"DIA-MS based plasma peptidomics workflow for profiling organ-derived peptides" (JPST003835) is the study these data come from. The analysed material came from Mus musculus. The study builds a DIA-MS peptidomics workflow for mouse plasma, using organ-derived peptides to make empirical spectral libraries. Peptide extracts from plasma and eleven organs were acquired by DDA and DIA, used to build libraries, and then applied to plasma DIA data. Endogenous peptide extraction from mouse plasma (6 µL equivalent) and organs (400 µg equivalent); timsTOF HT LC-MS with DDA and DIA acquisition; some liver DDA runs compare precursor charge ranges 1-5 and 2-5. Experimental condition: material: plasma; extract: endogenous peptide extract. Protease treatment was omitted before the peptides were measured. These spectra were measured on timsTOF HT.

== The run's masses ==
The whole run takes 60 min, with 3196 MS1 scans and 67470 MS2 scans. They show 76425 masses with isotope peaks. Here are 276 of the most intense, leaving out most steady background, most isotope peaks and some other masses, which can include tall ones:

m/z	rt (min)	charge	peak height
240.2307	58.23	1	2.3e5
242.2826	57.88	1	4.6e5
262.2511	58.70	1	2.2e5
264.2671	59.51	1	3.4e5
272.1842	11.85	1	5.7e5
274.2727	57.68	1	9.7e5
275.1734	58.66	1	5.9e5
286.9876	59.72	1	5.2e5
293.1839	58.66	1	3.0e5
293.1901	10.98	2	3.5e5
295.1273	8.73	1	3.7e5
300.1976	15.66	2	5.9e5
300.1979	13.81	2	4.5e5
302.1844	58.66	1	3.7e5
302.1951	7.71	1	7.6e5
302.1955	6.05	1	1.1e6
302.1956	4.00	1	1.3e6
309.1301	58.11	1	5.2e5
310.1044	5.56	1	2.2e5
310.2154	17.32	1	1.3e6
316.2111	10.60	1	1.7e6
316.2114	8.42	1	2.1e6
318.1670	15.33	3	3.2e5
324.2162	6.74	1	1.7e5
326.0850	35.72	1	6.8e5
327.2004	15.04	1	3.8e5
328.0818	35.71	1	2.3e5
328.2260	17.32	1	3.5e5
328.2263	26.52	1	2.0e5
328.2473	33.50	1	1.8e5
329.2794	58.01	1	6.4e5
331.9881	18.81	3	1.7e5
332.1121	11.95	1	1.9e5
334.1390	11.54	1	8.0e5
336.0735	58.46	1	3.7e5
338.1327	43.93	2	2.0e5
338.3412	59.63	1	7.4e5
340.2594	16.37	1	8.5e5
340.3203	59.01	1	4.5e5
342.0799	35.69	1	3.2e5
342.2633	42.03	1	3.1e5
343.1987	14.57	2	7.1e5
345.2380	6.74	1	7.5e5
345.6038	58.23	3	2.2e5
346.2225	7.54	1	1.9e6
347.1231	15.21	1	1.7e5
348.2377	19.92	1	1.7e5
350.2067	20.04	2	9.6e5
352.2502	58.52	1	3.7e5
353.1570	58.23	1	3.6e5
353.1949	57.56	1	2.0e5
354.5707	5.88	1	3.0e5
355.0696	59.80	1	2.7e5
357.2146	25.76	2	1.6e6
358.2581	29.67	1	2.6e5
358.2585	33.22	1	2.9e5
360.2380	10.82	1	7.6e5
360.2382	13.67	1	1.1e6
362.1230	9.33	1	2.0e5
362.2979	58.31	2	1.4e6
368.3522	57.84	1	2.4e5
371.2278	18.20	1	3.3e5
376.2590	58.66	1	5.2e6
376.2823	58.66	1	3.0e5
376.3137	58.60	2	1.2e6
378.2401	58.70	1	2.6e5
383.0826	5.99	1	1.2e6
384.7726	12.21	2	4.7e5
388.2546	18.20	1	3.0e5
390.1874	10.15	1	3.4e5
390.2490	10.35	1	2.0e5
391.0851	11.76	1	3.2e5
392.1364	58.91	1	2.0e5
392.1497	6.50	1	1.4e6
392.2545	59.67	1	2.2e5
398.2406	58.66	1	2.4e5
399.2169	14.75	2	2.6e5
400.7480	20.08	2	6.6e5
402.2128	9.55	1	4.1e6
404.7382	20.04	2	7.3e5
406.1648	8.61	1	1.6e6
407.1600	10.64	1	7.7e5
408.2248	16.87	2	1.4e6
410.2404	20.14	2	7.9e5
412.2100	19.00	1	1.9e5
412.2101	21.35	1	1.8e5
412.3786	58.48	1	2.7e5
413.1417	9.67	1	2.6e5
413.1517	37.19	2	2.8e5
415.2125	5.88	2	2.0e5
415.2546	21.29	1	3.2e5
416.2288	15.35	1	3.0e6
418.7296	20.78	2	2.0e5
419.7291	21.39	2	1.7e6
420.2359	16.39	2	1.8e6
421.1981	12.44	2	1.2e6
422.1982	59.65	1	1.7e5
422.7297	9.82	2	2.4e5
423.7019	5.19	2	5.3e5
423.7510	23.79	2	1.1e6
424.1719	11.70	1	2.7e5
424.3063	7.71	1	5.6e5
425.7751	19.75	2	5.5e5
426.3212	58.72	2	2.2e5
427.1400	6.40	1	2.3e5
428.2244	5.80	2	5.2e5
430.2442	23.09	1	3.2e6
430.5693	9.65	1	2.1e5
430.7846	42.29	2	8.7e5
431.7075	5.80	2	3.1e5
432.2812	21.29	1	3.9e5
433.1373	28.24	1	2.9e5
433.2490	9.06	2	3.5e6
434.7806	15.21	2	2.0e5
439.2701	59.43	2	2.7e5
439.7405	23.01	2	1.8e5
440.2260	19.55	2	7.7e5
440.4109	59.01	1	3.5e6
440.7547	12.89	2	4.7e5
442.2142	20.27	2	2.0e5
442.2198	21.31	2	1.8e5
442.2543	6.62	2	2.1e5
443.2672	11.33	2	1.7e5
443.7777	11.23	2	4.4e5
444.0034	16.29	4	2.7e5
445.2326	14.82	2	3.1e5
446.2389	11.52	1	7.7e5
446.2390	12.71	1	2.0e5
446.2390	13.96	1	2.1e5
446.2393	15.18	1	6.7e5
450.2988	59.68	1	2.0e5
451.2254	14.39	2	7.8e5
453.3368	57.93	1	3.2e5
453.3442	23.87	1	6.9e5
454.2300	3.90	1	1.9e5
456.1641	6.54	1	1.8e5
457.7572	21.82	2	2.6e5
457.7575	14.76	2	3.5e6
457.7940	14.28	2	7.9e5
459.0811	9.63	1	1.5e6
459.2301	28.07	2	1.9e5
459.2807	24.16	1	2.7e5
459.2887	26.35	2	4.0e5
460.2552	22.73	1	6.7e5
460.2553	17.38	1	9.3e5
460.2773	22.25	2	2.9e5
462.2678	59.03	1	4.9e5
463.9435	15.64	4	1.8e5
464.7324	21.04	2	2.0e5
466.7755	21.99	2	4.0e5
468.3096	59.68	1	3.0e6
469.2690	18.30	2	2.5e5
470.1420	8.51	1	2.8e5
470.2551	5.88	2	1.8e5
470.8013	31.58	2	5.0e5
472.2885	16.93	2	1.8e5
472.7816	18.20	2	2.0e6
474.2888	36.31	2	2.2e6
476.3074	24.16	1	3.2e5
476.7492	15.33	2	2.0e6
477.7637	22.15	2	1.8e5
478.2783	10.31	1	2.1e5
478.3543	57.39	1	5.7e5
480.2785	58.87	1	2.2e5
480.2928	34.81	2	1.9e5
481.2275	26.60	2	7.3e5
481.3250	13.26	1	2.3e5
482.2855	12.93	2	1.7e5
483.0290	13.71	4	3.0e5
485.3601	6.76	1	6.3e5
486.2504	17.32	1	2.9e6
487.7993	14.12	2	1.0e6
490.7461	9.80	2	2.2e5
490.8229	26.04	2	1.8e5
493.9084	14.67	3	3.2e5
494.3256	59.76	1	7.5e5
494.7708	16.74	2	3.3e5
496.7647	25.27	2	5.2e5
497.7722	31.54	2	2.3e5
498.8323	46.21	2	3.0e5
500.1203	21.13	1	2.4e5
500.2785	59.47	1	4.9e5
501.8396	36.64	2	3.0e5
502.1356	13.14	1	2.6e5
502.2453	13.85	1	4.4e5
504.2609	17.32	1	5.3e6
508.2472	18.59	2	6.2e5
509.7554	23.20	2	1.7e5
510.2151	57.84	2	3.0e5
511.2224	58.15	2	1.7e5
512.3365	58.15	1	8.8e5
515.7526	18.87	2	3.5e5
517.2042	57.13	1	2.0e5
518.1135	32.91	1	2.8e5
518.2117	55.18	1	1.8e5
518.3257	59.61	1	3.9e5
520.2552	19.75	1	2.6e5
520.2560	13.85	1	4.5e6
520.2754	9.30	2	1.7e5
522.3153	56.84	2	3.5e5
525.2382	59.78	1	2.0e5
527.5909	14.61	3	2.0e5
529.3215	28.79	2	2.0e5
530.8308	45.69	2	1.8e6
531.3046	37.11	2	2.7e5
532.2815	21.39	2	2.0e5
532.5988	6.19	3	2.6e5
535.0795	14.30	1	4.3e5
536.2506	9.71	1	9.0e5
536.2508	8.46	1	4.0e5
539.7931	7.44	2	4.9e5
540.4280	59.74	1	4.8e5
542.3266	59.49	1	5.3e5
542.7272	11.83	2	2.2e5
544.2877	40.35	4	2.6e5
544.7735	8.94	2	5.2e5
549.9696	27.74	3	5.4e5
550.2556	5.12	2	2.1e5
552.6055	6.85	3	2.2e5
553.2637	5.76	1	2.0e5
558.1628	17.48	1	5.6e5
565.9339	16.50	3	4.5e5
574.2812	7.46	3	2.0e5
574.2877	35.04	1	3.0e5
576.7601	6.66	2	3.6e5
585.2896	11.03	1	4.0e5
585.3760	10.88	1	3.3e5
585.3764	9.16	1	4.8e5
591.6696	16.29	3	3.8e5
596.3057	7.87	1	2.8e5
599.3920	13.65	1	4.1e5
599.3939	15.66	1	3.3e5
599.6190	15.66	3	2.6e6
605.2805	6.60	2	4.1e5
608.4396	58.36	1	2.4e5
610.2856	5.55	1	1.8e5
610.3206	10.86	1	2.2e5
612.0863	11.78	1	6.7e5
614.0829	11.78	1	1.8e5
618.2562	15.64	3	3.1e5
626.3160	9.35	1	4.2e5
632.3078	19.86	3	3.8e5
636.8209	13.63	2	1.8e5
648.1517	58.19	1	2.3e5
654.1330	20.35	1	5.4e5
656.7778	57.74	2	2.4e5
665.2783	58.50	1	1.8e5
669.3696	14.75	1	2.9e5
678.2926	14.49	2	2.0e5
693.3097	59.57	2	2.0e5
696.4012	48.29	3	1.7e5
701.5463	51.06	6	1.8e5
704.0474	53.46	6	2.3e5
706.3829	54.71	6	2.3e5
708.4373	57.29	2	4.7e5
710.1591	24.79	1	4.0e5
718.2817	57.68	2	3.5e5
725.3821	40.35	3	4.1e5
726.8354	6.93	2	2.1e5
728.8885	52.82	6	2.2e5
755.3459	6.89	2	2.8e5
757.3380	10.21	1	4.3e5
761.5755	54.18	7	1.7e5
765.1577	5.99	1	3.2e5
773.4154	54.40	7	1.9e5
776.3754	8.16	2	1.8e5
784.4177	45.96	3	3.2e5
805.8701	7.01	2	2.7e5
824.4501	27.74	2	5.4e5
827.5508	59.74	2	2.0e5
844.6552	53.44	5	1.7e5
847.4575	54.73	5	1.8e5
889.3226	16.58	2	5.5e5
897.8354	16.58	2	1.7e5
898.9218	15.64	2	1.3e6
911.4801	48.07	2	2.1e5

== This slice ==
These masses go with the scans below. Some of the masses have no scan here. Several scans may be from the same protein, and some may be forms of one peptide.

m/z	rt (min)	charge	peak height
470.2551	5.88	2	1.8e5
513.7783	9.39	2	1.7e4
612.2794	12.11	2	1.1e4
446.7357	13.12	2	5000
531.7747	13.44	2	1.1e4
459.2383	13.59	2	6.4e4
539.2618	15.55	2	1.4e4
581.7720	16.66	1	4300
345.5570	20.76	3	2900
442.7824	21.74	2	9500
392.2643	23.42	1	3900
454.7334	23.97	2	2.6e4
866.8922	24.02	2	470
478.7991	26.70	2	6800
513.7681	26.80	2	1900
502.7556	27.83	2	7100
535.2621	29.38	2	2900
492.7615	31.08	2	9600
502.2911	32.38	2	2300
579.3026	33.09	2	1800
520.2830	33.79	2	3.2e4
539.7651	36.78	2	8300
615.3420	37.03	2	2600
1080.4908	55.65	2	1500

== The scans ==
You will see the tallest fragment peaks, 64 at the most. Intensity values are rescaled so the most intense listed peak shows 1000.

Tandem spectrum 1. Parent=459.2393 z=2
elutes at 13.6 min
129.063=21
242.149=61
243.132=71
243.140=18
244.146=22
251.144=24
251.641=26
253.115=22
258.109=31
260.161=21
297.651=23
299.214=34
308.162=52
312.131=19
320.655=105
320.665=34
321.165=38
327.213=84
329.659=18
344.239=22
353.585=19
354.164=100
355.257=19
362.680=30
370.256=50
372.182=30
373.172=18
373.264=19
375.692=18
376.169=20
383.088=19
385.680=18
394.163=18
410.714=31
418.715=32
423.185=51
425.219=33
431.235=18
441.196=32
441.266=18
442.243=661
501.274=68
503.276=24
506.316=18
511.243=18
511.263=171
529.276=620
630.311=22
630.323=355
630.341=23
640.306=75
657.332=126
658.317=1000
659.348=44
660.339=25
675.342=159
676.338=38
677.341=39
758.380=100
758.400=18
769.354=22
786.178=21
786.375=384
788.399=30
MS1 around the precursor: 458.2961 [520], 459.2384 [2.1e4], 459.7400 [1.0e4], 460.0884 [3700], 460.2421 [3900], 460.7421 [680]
Matched peaks: y2 260.16, b3 327.21, b4 442.24, b5 529.28, b6 658.32, b6 2+ 329.66, b7 786.38, y2-H2O 242.15, y2-NH3 243.13, y3-NH3 372.18, b4-NH3 425.22, b5-H2O 511.26, b6-H2O 640.31, b6-H2O 2+ 320.66, b7-NH3 769.35, a3 299.21, a6 630.32, a7 758.38, EQ internal 258.11, GLDS internal 373.17
Candidate sequences:
* RGLDSEQL [90%]
From: Signal transducer and activator of transcription 2 (Stat2, Q9WVL2)

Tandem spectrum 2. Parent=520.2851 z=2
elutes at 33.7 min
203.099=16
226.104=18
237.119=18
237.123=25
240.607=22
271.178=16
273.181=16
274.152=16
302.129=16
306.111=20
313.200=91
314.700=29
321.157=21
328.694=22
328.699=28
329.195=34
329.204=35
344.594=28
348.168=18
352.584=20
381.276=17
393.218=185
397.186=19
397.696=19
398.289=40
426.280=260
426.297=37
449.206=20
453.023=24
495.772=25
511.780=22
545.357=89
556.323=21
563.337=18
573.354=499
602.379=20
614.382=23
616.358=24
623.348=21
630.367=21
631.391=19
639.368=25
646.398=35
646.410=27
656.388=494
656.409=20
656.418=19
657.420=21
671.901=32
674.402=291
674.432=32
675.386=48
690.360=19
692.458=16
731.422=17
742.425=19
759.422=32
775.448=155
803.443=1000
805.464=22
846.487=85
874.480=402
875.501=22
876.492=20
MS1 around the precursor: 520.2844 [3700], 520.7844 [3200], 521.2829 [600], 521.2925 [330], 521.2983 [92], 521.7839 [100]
Matched peaks: y2 237.12, b3 313.20, b4 426.28, b5 573.35, b6 674.40, b7 803.44, b8 874.48, y4-H2O 449.21, b5-NH3 556.32, b6-H2O 656.39, b6-H2O 2+ 328.70, b6-NH3 2+ 329.20, b7-H2O 2+ 393.22, a4 398.29, a5 545.36, a7 775.45, a8 846.49
Candidate sequences:
* RGVIFTEAF [99%]
From: E3 UFM1-protein ligase 1 (Ufl1, Q8CCJ3)

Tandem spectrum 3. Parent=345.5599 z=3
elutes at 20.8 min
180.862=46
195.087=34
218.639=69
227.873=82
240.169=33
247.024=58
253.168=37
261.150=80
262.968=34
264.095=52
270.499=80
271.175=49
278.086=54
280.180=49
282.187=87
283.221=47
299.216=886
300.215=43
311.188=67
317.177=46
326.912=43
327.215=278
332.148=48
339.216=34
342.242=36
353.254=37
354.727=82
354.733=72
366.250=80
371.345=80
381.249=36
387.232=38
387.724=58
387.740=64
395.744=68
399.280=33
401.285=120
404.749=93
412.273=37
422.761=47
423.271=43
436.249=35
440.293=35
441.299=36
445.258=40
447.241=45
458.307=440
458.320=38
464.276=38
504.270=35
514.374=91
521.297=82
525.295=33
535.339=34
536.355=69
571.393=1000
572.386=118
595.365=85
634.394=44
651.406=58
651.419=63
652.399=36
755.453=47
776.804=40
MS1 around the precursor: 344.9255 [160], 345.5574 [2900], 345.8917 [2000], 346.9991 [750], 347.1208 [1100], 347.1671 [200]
Matched peaks: y3 401.29, y4 514.37, y5 571.39, y6 2+ 354.73, b3 327.22, b4 464.28, b5 521.30, b5 2+ 261.15, b7 2+ 395.74, b4-NH3 447.24, b5-NH3 504.27, b7-NH3 2+ 387.23, a3 299.22, HG internal 195.09
Candidate sequences:
* RGLHGIRLL [98%]
From: Methylated-DNA--protein-cysteine methyltransferase (Mgmt, P26187)

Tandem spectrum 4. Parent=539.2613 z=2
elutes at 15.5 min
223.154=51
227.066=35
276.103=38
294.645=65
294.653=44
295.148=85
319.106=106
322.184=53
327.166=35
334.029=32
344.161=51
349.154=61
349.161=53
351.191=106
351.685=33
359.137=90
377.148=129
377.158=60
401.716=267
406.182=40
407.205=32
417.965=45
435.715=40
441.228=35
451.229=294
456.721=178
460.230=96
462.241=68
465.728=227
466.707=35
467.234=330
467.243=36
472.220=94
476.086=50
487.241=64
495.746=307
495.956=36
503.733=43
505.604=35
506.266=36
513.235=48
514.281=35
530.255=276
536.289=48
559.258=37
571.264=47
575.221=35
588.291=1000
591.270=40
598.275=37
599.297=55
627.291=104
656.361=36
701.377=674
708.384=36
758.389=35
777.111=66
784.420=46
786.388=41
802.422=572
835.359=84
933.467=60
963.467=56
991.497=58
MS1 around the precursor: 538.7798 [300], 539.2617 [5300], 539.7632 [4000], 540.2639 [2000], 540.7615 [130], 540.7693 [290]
Matched peaks: y2 322.18, y3 451.23, y4 588.29, y4 2+ 294.65, y5 701.38, y5 2+ 351.19, y6 802.42, y6 2+ 401.72, y7 933.47, y7 2+ 467.23, y8 2+ 495.75, b3 276.10, b4 377.15, b6 627.29, b8 2+ 456.72, y4-NH3 571.26, y6-H2O 784.42, y8-NH3 2+ 487.24, b4-H2O 359.14, b5-H2O 472.22, a4 349.15, a6 599.30, parent-H2O 2+ 530.26
Candidate sequences:
* SGMTLHERF [99%]
From: Thyroid hormone receptor-associated protein 3 (Thrap3, Q569Z6)

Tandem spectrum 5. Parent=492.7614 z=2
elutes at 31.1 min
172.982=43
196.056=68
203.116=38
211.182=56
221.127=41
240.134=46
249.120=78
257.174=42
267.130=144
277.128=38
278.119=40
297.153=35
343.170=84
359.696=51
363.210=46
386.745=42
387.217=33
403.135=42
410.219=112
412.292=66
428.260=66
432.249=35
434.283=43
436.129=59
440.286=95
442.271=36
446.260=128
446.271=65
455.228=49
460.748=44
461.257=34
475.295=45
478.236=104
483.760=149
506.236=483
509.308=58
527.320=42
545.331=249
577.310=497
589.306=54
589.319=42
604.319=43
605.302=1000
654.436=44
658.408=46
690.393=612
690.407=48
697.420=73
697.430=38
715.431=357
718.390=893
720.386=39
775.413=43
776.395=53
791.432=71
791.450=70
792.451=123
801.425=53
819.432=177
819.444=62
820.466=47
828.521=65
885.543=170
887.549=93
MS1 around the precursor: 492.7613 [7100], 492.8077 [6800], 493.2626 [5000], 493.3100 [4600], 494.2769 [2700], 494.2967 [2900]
Matched peaks: y2 267.13, b3 343.17, b4 506.24, b5 605.30, b6 718.39, b6 2+ 359.70, b7 819.43, b7 2+ 410.22, y2-H2O 249.12, b7-H2O 801.43, a4 478.24, a5 577.31, a6 690.39, a7 791.43, parent-H2O 2+ 483.76
Candidate sequences:
* RGEYVLTF [95%]
From: SH2B adapter protein 1 (Sh2b1, Q91ZM2) (or a close relative)

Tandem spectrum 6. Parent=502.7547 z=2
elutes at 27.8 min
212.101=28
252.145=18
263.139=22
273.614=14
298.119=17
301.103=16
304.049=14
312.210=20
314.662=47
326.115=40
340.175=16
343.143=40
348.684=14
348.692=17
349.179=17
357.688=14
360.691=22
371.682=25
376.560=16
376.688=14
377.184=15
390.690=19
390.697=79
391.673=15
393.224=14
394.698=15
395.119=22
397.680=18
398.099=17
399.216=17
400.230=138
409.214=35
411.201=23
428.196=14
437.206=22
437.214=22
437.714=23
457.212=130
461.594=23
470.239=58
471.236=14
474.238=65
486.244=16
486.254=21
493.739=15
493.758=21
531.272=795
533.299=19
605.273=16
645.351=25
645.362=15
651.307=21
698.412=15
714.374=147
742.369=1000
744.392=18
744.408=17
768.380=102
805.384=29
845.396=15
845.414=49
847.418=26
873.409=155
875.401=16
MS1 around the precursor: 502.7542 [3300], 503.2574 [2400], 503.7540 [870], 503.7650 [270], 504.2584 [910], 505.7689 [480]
Matched peaks: y2 263.14, y3 377.18, y4 474.24, y5 605.27, b4 400.23, b5 531.27, b6 2+ 314.66, b7 742.37, b7 2+ 371.68, b8 873.41, b8 2+ 437.21, y4-NH3 457.21, b8-H2O 2+ 428.20, a7 714.37, a8 845.41, parent-H2O 2+ 493.76, PN internal 212.10, MPN internal 343.14
Candidate sequences:
* RGVSMPNML [99%]
From: Actin-binding LIM protein 1 (Ablim1, Q8K4G5)

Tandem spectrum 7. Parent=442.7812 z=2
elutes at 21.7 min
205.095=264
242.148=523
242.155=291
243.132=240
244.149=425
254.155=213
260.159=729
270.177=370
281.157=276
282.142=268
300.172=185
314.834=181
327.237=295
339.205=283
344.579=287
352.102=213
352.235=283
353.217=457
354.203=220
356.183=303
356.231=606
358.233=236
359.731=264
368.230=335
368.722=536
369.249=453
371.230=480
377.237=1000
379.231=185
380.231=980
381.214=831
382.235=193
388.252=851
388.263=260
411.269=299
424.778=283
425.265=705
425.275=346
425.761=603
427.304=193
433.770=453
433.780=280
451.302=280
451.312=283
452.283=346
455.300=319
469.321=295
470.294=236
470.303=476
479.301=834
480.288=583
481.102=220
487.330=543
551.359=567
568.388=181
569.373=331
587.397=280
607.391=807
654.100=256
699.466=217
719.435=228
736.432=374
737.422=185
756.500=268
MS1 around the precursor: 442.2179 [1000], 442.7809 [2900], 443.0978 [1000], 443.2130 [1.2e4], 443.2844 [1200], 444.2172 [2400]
Matched peaks: y2 260.16, y3 388.25, y4 487.33, y6 699.47, y7 756.50, b7 2+ 377.24, y2-H2O 242.15, y2-NH3 243.13, y3-NH3 371.23, y4-NH3 470.29, y5-NH3 569.37, b3-H2O 281.16, b3-NH3 282.14, b4-H2O 380.23, b4-NH3 381.21, b5-H2O 479.30, b5-NH3 480.29, b6-H2O 607.39, b7-NH3 736.43, b7-H2O 2+ 368.23, b7-NH3 2+ 368.72, parent-H2O 2+ 433.78, VVK internal 327.24, VKQ internal 356.23, GLVV internal 369.25, VVKQ internal 455.30
Candidate sequences:
* QGLVVKQL [99%]
From: E3 UFM1-protein ligase 1 (Ufl1, Q8CCJ3)

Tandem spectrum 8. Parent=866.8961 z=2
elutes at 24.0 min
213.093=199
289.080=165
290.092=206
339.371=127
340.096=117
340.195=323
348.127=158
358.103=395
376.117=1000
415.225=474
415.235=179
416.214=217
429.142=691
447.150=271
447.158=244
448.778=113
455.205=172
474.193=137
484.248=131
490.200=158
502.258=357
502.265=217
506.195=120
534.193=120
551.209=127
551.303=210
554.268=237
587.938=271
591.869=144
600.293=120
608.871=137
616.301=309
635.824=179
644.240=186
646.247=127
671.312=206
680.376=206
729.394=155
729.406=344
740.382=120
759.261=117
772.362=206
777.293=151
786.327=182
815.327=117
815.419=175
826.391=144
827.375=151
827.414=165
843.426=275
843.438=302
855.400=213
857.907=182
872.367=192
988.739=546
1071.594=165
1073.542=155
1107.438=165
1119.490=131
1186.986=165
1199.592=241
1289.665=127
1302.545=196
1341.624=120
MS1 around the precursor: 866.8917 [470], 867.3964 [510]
Matched peaks: y4 415.23, y5 502.27, y6 616.30, y7 729.39, y8 843.43, y11 1199.59, y11 2+ 600.29, b2 289.08, b3 376.12, b4 447.16, b5 534.19, y5-H2O 484.25, y8-NH3 826.39, b3-H2O 358.10, b4-H2O 429.14, b6-H2O 644.24, b7-H2O 759.26, a3 348.13, PNK internal 340.20
Candidate sequences:
* [Acetyl]-MDSASQDINLNSPNKG [99%]
From: Tumor protein D54 (Tpd52l2, Q9CYZ2)

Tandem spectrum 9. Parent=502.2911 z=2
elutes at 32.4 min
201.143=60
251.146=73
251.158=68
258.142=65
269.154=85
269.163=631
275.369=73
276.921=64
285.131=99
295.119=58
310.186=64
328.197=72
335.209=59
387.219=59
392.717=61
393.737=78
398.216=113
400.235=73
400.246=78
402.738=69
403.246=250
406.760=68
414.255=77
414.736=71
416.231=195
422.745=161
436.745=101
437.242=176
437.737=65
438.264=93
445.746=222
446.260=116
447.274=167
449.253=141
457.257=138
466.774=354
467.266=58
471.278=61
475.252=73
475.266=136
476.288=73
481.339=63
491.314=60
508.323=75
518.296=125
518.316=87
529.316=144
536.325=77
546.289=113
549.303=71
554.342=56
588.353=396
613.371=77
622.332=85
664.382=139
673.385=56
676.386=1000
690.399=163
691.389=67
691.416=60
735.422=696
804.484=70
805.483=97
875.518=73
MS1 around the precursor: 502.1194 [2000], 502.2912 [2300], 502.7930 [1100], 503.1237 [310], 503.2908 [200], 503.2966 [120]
Matched peaks: y2 269.16, y3 416.23, y4 529.32, y5 676.39, y6 804.48, y7 875.52, y7 2+ 438.26, y8 2+ 466.77, b4 328.20, b5 475.27, b6 588.35, b7 735.42, b8 2+ 436.75, b4-H2O 310.19, b5-H2O 457.26, a5 447.27, KFLF internal 536.33
Candidate sequences:
* AGAKFLFHL [99%]
From: Signal transducer and activator of transcription 2 (Stat2, Q9WVL2)

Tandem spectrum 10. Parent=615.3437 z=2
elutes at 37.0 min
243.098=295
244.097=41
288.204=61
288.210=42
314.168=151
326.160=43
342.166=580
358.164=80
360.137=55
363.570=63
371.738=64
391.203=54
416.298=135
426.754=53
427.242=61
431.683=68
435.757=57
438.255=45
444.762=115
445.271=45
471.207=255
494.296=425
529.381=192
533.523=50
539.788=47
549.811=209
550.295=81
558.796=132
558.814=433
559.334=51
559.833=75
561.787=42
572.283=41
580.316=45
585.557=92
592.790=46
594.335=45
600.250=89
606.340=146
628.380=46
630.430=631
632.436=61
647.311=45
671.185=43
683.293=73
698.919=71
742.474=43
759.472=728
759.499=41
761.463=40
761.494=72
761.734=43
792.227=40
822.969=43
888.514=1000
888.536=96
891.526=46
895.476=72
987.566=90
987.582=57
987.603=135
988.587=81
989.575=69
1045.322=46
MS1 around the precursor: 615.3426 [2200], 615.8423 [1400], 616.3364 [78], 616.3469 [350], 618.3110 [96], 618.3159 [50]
Matched peaks: y2 288.20, y3 416.30, y4 529.38, y5 630.43, y6 759.47, y7 888.51, y7 2+ 444.76, y8 987.58, y8 2+ 494.30, y9 2+ 558.81, b2 243.10, b3 342.17, b4 471.21, b5 600.25, y7-H2O 2+ 435.76, y9-H2O 2+ 549.81, b6-H2O 683.29, a3 314.17, parent-H2O 2+ 606.34, EVE internal 358.16
Candidate sequences:
* [Acetyl]-AEVEETLKRL [99%]
From: Dynein light chain roadblock-type 1 (Dynlrb1, P62627)

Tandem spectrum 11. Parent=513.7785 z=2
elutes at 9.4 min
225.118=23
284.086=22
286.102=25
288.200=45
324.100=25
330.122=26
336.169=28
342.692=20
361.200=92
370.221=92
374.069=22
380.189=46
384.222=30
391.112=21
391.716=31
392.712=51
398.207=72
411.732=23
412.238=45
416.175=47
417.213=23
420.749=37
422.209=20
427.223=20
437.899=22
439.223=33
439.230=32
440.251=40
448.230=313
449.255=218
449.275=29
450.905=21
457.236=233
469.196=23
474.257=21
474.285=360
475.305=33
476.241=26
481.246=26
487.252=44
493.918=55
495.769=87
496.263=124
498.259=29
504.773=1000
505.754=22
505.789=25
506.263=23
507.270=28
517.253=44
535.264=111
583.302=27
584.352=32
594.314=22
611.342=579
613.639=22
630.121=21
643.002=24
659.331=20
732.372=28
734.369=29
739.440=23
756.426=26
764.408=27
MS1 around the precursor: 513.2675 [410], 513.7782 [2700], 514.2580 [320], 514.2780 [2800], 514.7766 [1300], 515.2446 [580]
Matched peaks: y2 288.20, y3 474.29, y4 611.34, y5 739.44, y5 2+ 370.22, y6 2+ 420.75, y7 2+ 449.26, b7 2+ 448.23, y4-NH3 594.31, y6-NH3 2+ 412.24, y7-H2O 2+ 440.25, b4-H2O 398.21, b5-H2O 535.26, b7-H2O 2+ 439.22, parent-H2O 2+ 504.77
Candidate sequences:
* EGTKHWRL [99%]
From: Ribosomal oxygenase 2 (Riox2, Q8CD15)

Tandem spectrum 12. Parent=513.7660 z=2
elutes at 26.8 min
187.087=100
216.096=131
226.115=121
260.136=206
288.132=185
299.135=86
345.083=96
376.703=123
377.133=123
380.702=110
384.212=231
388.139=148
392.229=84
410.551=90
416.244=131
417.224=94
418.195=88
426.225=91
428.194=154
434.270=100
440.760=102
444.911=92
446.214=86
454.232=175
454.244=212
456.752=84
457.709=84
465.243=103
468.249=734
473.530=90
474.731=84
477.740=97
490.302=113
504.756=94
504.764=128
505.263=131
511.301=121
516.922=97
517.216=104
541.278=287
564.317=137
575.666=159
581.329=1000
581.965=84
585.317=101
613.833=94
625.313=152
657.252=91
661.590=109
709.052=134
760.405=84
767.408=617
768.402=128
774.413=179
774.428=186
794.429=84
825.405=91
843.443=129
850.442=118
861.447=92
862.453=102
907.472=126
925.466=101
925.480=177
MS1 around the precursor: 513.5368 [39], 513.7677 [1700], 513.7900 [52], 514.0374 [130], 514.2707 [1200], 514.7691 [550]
Matched peaks: y4 468.25, y5 581.33, y6 767.41, y6 2+ 384.21, y8 925.48, b7 774.41, b8 861.45, y4-NH3 2+ 226.12, y7-H2O 850.44, y7-NH3 2+ 426.23, y8-H2O 907.47, y8-H2O 2+ 454.23, b4-H2O 428.19, b5-H2O 541.28, b8-H2O 843.44, parent-H2O 2+ 504.76, TW internal 288.13, parent-H2O 2+ isotope 505.26, b8 isotope 862.45
Candidate sequences:
* TGTWLKSSF [99%]
From: Methylated-DNA--protein-cysteine methyltransferase (Mgmt, P26187)

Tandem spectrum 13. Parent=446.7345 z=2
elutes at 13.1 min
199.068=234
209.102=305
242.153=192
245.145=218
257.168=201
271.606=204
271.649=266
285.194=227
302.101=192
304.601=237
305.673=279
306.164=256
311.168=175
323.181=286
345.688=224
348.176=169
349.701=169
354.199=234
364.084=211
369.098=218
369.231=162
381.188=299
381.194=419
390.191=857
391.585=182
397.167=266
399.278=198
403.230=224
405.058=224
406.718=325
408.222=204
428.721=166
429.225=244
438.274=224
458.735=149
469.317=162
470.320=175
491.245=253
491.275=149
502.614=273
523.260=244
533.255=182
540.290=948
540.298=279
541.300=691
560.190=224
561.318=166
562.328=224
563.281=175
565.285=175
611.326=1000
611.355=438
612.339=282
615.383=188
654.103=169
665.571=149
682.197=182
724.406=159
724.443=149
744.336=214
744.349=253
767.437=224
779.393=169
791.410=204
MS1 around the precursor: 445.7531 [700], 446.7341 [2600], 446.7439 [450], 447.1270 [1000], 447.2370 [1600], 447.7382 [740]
Matched peaks: y3 403.23, y4 540.29, y5 611.33, y5 2+ 306.16, y6 724.41, b7 2+ 381.19, y4-NH3 523.26, y6-NH3 2+ 354.20, b7-NH3 744.34
Candidate sequences:
* [Gln->pyro-Glu]-QGIAHRDL [99%]
From: Serine/threonine-protein kinase PINK1, mitochondrial (Pink1, Q99MQ3)

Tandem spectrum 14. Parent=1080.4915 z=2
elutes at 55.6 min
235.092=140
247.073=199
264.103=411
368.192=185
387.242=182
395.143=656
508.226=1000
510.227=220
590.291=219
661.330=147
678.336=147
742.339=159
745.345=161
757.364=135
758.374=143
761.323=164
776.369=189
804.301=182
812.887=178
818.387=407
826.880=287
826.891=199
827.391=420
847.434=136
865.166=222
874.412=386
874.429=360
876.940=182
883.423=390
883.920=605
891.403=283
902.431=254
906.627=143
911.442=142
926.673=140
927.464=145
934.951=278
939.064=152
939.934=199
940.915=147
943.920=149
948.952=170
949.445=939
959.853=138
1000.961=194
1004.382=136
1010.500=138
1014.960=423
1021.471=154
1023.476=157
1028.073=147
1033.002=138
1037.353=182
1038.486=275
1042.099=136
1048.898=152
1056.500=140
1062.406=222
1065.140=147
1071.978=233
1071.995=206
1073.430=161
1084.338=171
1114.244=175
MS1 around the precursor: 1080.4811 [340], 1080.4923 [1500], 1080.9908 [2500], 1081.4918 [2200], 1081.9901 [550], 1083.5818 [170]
Matched peaks: y2 264.10, y3 395.14, y4 508.23, y6 678.34, y9 1021.47, b5 590.29, b6 776.37, b7 891.40, b8 1038.49, b14 2+ 826.88, b15 2+ 883.42, b16 2+ 948.95, y2-NH3 247.07, b3-H2O 368.19, b6-H2O 758.37, b13-H2O 2+ 761.32, b15-H2O 2+ 874.41, b16-H2O 2+ 939.93, parent-NH3 2+ 1071.98, b15 2+ isotope 883.92
Candidate sequences:
* EQKGFWDFTLDDGLLMMN [99%]
From: Biglycan (Bgn, P28653)

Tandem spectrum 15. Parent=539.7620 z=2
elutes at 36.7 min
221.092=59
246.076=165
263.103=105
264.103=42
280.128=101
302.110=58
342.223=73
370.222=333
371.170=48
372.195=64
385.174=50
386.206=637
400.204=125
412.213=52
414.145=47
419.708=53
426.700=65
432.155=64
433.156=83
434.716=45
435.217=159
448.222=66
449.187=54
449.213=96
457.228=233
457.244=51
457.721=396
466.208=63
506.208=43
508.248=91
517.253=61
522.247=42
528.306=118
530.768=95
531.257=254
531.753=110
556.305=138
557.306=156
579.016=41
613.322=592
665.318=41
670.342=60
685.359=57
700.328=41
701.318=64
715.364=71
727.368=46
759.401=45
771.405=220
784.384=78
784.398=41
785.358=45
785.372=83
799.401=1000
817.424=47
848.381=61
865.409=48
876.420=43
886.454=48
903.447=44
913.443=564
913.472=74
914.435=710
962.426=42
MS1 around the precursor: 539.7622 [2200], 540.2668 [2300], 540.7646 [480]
Matched peaks: y2 280.13, y3 466.21, y6 865.41, b4 370.22, b5 556.31, b6 613.32, b7 799.40, b7 2+ 400.20, b8 913.44, b8 2+ 457.23, y2-NH3 263.10, y3-NH3 449.19, y4-NH3 506.21, y6-NH3 848.38, b8-H2O 2+ 448.22, a4 342.22, a5 528.31, a7 771.41, parent-H2O 2+ 530.77, parent-NH3 2+ 531.26
Candidate sequences:
* GGVRWGWNF [99%]
From: Zinc finger protein 746 (Znf746, Q3U133)

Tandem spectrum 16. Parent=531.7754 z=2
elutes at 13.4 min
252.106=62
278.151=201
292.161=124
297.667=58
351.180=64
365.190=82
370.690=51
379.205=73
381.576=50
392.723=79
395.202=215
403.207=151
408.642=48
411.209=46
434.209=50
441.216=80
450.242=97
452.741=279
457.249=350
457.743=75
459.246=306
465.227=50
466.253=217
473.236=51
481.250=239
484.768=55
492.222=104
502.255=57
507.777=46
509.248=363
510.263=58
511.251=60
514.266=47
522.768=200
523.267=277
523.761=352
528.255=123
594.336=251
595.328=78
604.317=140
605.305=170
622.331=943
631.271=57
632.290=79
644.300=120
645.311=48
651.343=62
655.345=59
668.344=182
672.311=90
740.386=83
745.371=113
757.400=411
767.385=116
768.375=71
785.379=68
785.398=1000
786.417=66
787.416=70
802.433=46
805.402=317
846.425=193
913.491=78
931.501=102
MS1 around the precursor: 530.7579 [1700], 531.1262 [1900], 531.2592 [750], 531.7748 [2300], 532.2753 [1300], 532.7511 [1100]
Matched peaks: y2 278.15, y3 441.22, y5 668.34, y6 805.40, y6 2+ 403.21, y7 2+ 452.74, y8 2+ 481.25, b4 395.20, b5 509.25, b6 622.33, b7 785.40, b8 913.49, b8 2+ 457.25, b5-NH3 492.22, b6-H2O 604.32, b6-NH3 605.31, b7-H2O 767.39, b7-NH3 768.38, a6 594.34, a7 757.40, parent-H2O 2+ 522.77, parent-NH3 2+ 523.27, VHN internal 351.18, HNLY internal 528.26
Candidate sequences:
* TGVHNLYKM [99%]
From: Adenosylhomocysteinase (Ahcy, P50247)

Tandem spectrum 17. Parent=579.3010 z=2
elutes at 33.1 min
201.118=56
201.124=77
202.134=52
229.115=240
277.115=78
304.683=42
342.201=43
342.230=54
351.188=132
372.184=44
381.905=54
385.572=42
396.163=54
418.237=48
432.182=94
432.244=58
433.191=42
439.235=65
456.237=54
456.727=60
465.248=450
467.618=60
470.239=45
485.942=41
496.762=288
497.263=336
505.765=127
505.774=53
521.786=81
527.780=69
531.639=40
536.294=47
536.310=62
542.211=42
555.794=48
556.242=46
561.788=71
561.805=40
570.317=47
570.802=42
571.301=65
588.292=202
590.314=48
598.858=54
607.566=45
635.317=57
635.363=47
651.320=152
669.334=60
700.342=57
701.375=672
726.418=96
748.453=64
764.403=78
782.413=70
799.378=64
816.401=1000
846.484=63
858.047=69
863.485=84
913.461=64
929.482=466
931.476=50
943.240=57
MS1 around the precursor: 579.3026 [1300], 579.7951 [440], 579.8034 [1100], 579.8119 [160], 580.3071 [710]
Matched peaks: y3 432.18, y4 588.29, y5 701.38, y5 2+ 351.19, y6 816.40, y7 929.48, y7 2+ 465.25, y8 2+ 521.79, b2 229.12, b3 342.20, b5 570.32, b6 726.42, b7 863.49, b7 2+ 432.24, b8 2+ 496.76, y2-H2O 277.12, y6-NH3 799.38, y7-H2O 2+ 456.24, y7-NH3 2+ 456.73, a2 201.12, IRHE internal 536.29, b8 2+ isotope 497.26
Candidate sequences:
* DLLDIRHEF [99%]
From: Annexin A3 (Anxa3, O35639)

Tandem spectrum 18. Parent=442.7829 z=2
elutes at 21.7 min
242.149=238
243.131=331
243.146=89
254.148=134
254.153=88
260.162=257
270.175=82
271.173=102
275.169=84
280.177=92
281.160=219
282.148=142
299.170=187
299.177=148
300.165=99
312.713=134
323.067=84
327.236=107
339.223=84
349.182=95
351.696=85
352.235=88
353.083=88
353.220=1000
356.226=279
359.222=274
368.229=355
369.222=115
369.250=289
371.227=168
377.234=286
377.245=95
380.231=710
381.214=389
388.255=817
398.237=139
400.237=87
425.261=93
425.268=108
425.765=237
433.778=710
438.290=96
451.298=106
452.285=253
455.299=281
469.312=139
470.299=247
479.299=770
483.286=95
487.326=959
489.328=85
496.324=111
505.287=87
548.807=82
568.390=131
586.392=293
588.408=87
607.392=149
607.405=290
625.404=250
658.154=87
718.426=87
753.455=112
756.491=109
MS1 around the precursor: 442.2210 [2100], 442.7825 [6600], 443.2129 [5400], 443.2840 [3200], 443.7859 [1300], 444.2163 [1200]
The same precursor as scan 7 and at about the same time. Recurring here: scan 7's b7 2+, y2, y3, y4 and y7.
Matched peaks: y2 260.16, y3 388.26, y4 487.33, y5 586.39, y7 756.49, b3 299.17, b4 398.24, b6 625.40, b7 753.46, b7 2+ 377.23, y2-H2O 242.15, y2-NH3 243.13, y3-NH3 371.23, y4-H2O 469.31, y4-NH3 470.30, b3-H2O 281.16, b3-NH3 282.15, b4-H2O 380.23, b4-NH3 381.21, b5-H2O 479.30, b6-H2O 607.39, b7-H2O 2+ 368.23, a3 271.17, parent-H2O 2+ 433.78, VVK internal 327.24, VKQ internal 356.23, GLVV internal 369.25, VVKQ internal 455.30
Candidate sequences:
* QGLVVKQL [99%]
From: E3 UFM1-protein ligase 1 (Ufl1, Q8CCJ3)

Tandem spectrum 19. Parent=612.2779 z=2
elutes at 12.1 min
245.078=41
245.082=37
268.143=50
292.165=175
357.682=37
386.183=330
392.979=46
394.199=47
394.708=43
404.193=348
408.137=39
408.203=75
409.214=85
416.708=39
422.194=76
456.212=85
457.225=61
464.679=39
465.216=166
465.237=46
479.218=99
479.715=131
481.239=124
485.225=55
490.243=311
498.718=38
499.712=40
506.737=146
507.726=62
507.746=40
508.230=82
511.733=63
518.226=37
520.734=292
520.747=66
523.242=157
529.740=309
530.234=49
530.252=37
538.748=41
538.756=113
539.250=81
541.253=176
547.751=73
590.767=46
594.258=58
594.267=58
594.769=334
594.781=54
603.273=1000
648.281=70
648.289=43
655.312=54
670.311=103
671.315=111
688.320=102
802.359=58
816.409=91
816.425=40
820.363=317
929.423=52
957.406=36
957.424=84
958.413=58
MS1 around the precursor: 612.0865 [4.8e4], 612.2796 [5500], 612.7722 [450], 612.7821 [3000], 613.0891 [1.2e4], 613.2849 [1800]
Matched peaks: y3 404.19, y4 541.25, y5 688.32, y6 816.41, y7 2+ 490.24, y8 2+ 547.75, b2 245.08, b3 408.14, b6 820.36, b7 957.42, b7 2+ 479.22, b8 2+ 529.74, y3-H2O 386.18, y4-H2O 523.24, y5-H2O 670.31, y7-H2O 2+ 481.24, y8-H2O 2+ 538.75, y8-NH3 2+ 539.25, b4-H2O 518.23, b6-H2O 802.36, b8-H2O 2+ 520.73, a7 929.42, parent-H2O 2+ 603.27, YK internal 292.17, FHH internal 422.19
Candidate sequences:
* EDYKFHHTF [99%]
From: Protein disulfide-isomerase A4 (Pdia4, P08003)

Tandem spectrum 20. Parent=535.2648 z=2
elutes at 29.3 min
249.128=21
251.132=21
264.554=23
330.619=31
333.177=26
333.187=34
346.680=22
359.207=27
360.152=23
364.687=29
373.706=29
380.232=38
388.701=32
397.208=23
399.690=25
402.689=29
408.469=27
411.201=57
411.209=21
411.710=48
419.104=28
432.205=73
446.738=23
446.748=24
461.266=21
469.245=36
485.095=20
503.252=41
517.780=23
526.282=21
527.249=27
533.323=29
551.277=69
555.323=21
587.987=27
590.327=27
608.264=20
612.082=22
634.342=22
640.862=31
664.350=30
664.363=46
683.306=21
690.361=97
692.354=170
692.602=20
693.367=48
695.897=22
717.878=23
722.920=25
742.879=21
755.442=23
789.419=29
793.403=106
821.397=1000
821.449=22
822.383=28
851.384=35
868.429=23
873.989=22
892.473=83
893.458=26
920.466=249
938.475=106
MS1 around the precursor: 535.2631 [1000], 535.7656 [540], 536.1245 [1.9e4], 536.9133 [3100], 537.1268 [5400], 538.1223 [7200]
Matched peaks: y2 249.13, y8 938.48, b4 432.21, b6 692.35, b6 2+ 346.68, b7 821.40, b7 2+ 411.20, b8 920.47, b7-NH3 2+ 402.69, a6 664.36, a7 793.40, a8 892.47
Candidate sequences:
* MGSRFIEVM [95%]
From: RNA-binding protein 12B-A (Rbm12b1, Q80YR9) (or a close relative)

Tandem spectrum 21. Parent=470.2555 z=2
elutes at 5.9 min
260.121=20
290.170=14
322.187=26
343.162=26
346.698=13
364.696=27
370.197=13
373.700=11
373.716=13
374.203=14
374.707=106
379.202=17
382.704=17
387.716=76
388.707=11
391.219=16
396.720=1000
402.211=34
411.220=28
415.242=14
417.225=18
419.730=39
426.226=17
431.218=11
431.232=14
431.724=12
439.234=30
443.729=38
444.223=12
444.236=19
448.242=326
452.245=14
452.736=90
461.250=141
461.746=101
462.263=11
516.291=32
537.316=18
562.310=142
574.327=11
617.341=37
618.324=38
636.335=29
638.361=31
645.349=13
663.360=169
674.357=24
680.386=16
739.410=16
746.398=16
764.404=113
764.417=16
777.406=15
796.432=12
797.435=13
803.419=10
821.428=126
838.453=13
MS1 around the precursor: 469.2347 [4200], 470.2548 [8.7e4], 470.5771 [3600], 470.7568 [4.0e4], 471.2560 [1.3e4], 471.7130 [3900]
Matched peaks: y2 322.19, y4 2+ 290.17, y5 680.39, y6 2+ 391.22, y7 838.45, y7 2+ 419.73, b3 260.12, b6 618.32, b7 2+ 387.72, y4-NH3 562.31, y5-NH3 663.36, y6-NH3 764.40, y6-NH3 2+ 382.70, y7-NH3 821.43, y7-NH3 2+ 411.22, b4-H2O 343.16, b7-NH3 2+ 379.20, parent-H2O 2+ 461.25, parent-NH3 2+ 461.75
Candidate sequences:
* TGTTTRRF [99%]
From: Small ribosomal subunit protein RACK1 (Rack1, P68040)

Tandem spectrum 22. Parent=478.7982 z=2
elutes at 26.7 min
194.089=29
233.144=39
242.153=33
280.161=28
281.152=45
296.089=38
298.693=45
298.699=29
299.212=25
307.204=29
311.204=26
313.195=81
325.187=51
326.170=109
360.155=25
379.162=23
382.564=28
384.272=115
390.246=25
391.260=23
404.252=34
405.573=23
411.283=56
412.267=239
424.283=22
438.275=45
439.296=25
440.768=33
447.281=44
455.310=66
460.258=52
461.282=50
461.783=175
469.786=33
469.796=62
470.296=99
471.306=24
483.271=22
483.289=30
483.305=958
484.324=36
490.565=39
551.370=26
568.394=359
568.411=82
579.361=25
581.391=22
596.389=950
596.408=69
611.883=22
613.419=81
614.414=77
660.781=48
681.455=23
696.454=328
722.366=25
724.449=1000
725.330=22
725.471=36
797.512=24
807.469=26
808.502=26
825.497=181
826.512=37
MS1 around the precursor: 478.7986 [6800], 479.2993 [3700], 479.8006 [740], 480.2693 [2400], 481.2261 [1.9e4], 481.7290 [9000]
Matched peaks: b3 313.20, b4 412.27, b5 483.31, b5 2+ 242.15, b6 596.39, b6 2+ 298.70, b7 724.45, b8 825.50, b6-NH3 579.36, a4 384.27, a5 455.31, a6 568.39, a7 696.45, parent-H2O 2+ 469.80
Candidate sequences:
* RGVVALQTL [98%]
From: Calcium-independent phospholipase A2-gamma (Pnpla8, Q8K1N1)

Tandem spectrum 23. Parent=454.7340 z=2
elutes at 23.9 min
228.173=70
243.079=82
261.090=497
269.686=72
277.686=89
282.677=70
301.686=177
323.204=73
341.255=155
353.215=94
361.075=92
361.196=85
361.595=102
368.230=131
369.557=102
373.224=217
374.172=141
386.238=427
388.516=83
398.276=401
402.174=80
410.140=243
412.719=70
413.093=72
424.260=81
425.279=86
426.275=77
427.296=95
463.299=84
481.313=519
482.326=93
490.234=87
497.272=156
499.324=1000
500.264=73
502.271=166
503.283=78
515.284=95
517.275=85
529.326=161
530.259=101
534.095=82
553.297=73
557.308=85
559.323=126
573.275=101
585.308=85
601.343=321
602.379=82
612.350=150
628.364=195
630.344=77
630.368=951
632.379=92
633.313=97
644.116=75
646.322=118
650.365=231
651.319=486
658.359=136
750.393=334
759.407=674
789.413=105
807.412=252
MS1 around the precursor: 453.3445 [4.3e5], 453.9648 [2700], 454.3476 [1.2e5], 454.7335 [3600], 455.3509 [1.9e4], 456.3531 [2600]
Matched peaks: y3 410.14, y5 651.32, y6 750.39, y7 807.41, b4 386.24, b5 499.32, b6 630.37, b7 759.41, y2-H2O 261.09, y5-H2O 633.31, y7-H2O 789.41, b4-H2O 368.23, b5-H2O 481.31, b6-H2O 612.35, VKI internal 341.26, KIM internal 373.22, IME internal 374.17, GVKI internal 398.28, KIME internal 502.27
Candidate sequences:
* TGVKIMEM [99%]
From: 4-trimethylaminobutyraldehyde dehydrogenase (Aldh9a1, Q9JLJ2)

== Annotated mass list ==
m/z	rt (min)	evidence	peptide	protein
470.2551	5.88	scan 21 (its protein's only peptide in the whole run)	TGTTTRRF	Rack1 (rests on one peptide)
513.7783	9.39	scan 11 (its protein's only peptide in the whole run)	EGTKHWRL	Riox2 (rests on one peptide)
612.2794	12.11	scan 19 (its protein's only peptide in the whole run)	EDYKFHHTF	Pdia4 (rests on one peptide)
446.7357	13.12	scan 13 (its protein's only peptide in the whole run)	[Gln->pyro-Glu]-QGIAHRDL	Pink1 (rests on one peptide)
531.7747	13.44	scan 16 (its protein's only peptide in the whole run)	TGVHNLYKM	Ahcy (rests on one peptide)
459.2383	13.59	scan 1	RGLDSEQL	Stat2
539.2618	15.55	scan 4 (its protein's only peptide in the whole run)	SGMTLHERF	Thrap3 (rests on one peptide)
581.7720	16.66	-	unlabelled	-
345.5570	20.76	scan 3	RGLHGIRLL	Mgmt
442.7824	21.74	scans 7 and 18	QGLVVKQL	Ufl1
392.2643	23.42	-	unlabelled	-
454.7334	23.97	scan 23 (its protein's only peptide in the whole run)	TGVKIMEM	Aldh9a1 (rests on one peptide)
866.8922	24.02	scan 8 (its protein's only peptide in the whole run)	[Acetyl]-MDSASQDINLNSPNKG	Tpd52l2 (rests on one peptide)
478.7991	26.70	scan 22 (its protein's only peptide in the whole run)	RGVVALQTL	Pnpla8 (rests on one peptide)
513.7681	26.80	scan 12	TGTWLKSSF	Mgmt
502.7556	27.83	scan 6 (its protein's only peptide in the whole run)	RGVSMPNML	Ablim1 (rests on one peptide)
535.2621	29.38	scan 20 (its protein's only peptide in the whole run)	MGSRFIEVM	Rbm12b1 (or a close relative) (rests on one peptide)
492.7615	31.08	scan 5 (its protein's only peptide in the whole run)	RGEYVLTF	Sh2b1 (or a close relative) (rests on one peptide)
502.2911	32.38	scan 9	AGAKFLFHL	Stat2
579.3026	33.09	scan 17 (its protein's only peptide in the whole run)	DLLDIRHEF	Anxa3 (rests on one peptide)
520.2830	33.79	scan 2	RGVIFTEAF	Ufl1
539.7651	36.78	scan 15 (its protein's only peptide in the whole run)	GGVRWGWNF	Znf746 (rests on one peptide)
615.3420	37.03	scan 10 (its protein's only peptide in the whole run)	[Acetyl]-AEVEETLKRL	Dynlrb1 (rests on one peptide)
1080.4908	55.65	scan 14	EQKGFWDFTLDDGLLMMN	Bgn

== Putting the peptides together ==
- Scans 1 and 9: 2 peptides of Signal transducer and activator of transcription 2 (Stat2, Q9WVL2). These scans cover residues 265-273 and 509-516 of its 923 residues.
- Scans 2, 7 and 18: 2 peptides of E3 UFM1-protein ligase 1 (Ufl1, Q8CCJ3). These scans cover residues 174-182 and 731-738 of its 793 residues.
- Scans 3 and 12: 2 peptides of Methylated-DNA--protein-cysteine methyltransferase (Mgmt, P26187). These scans cover residues 26-34 and 192-200 of its 211 residues.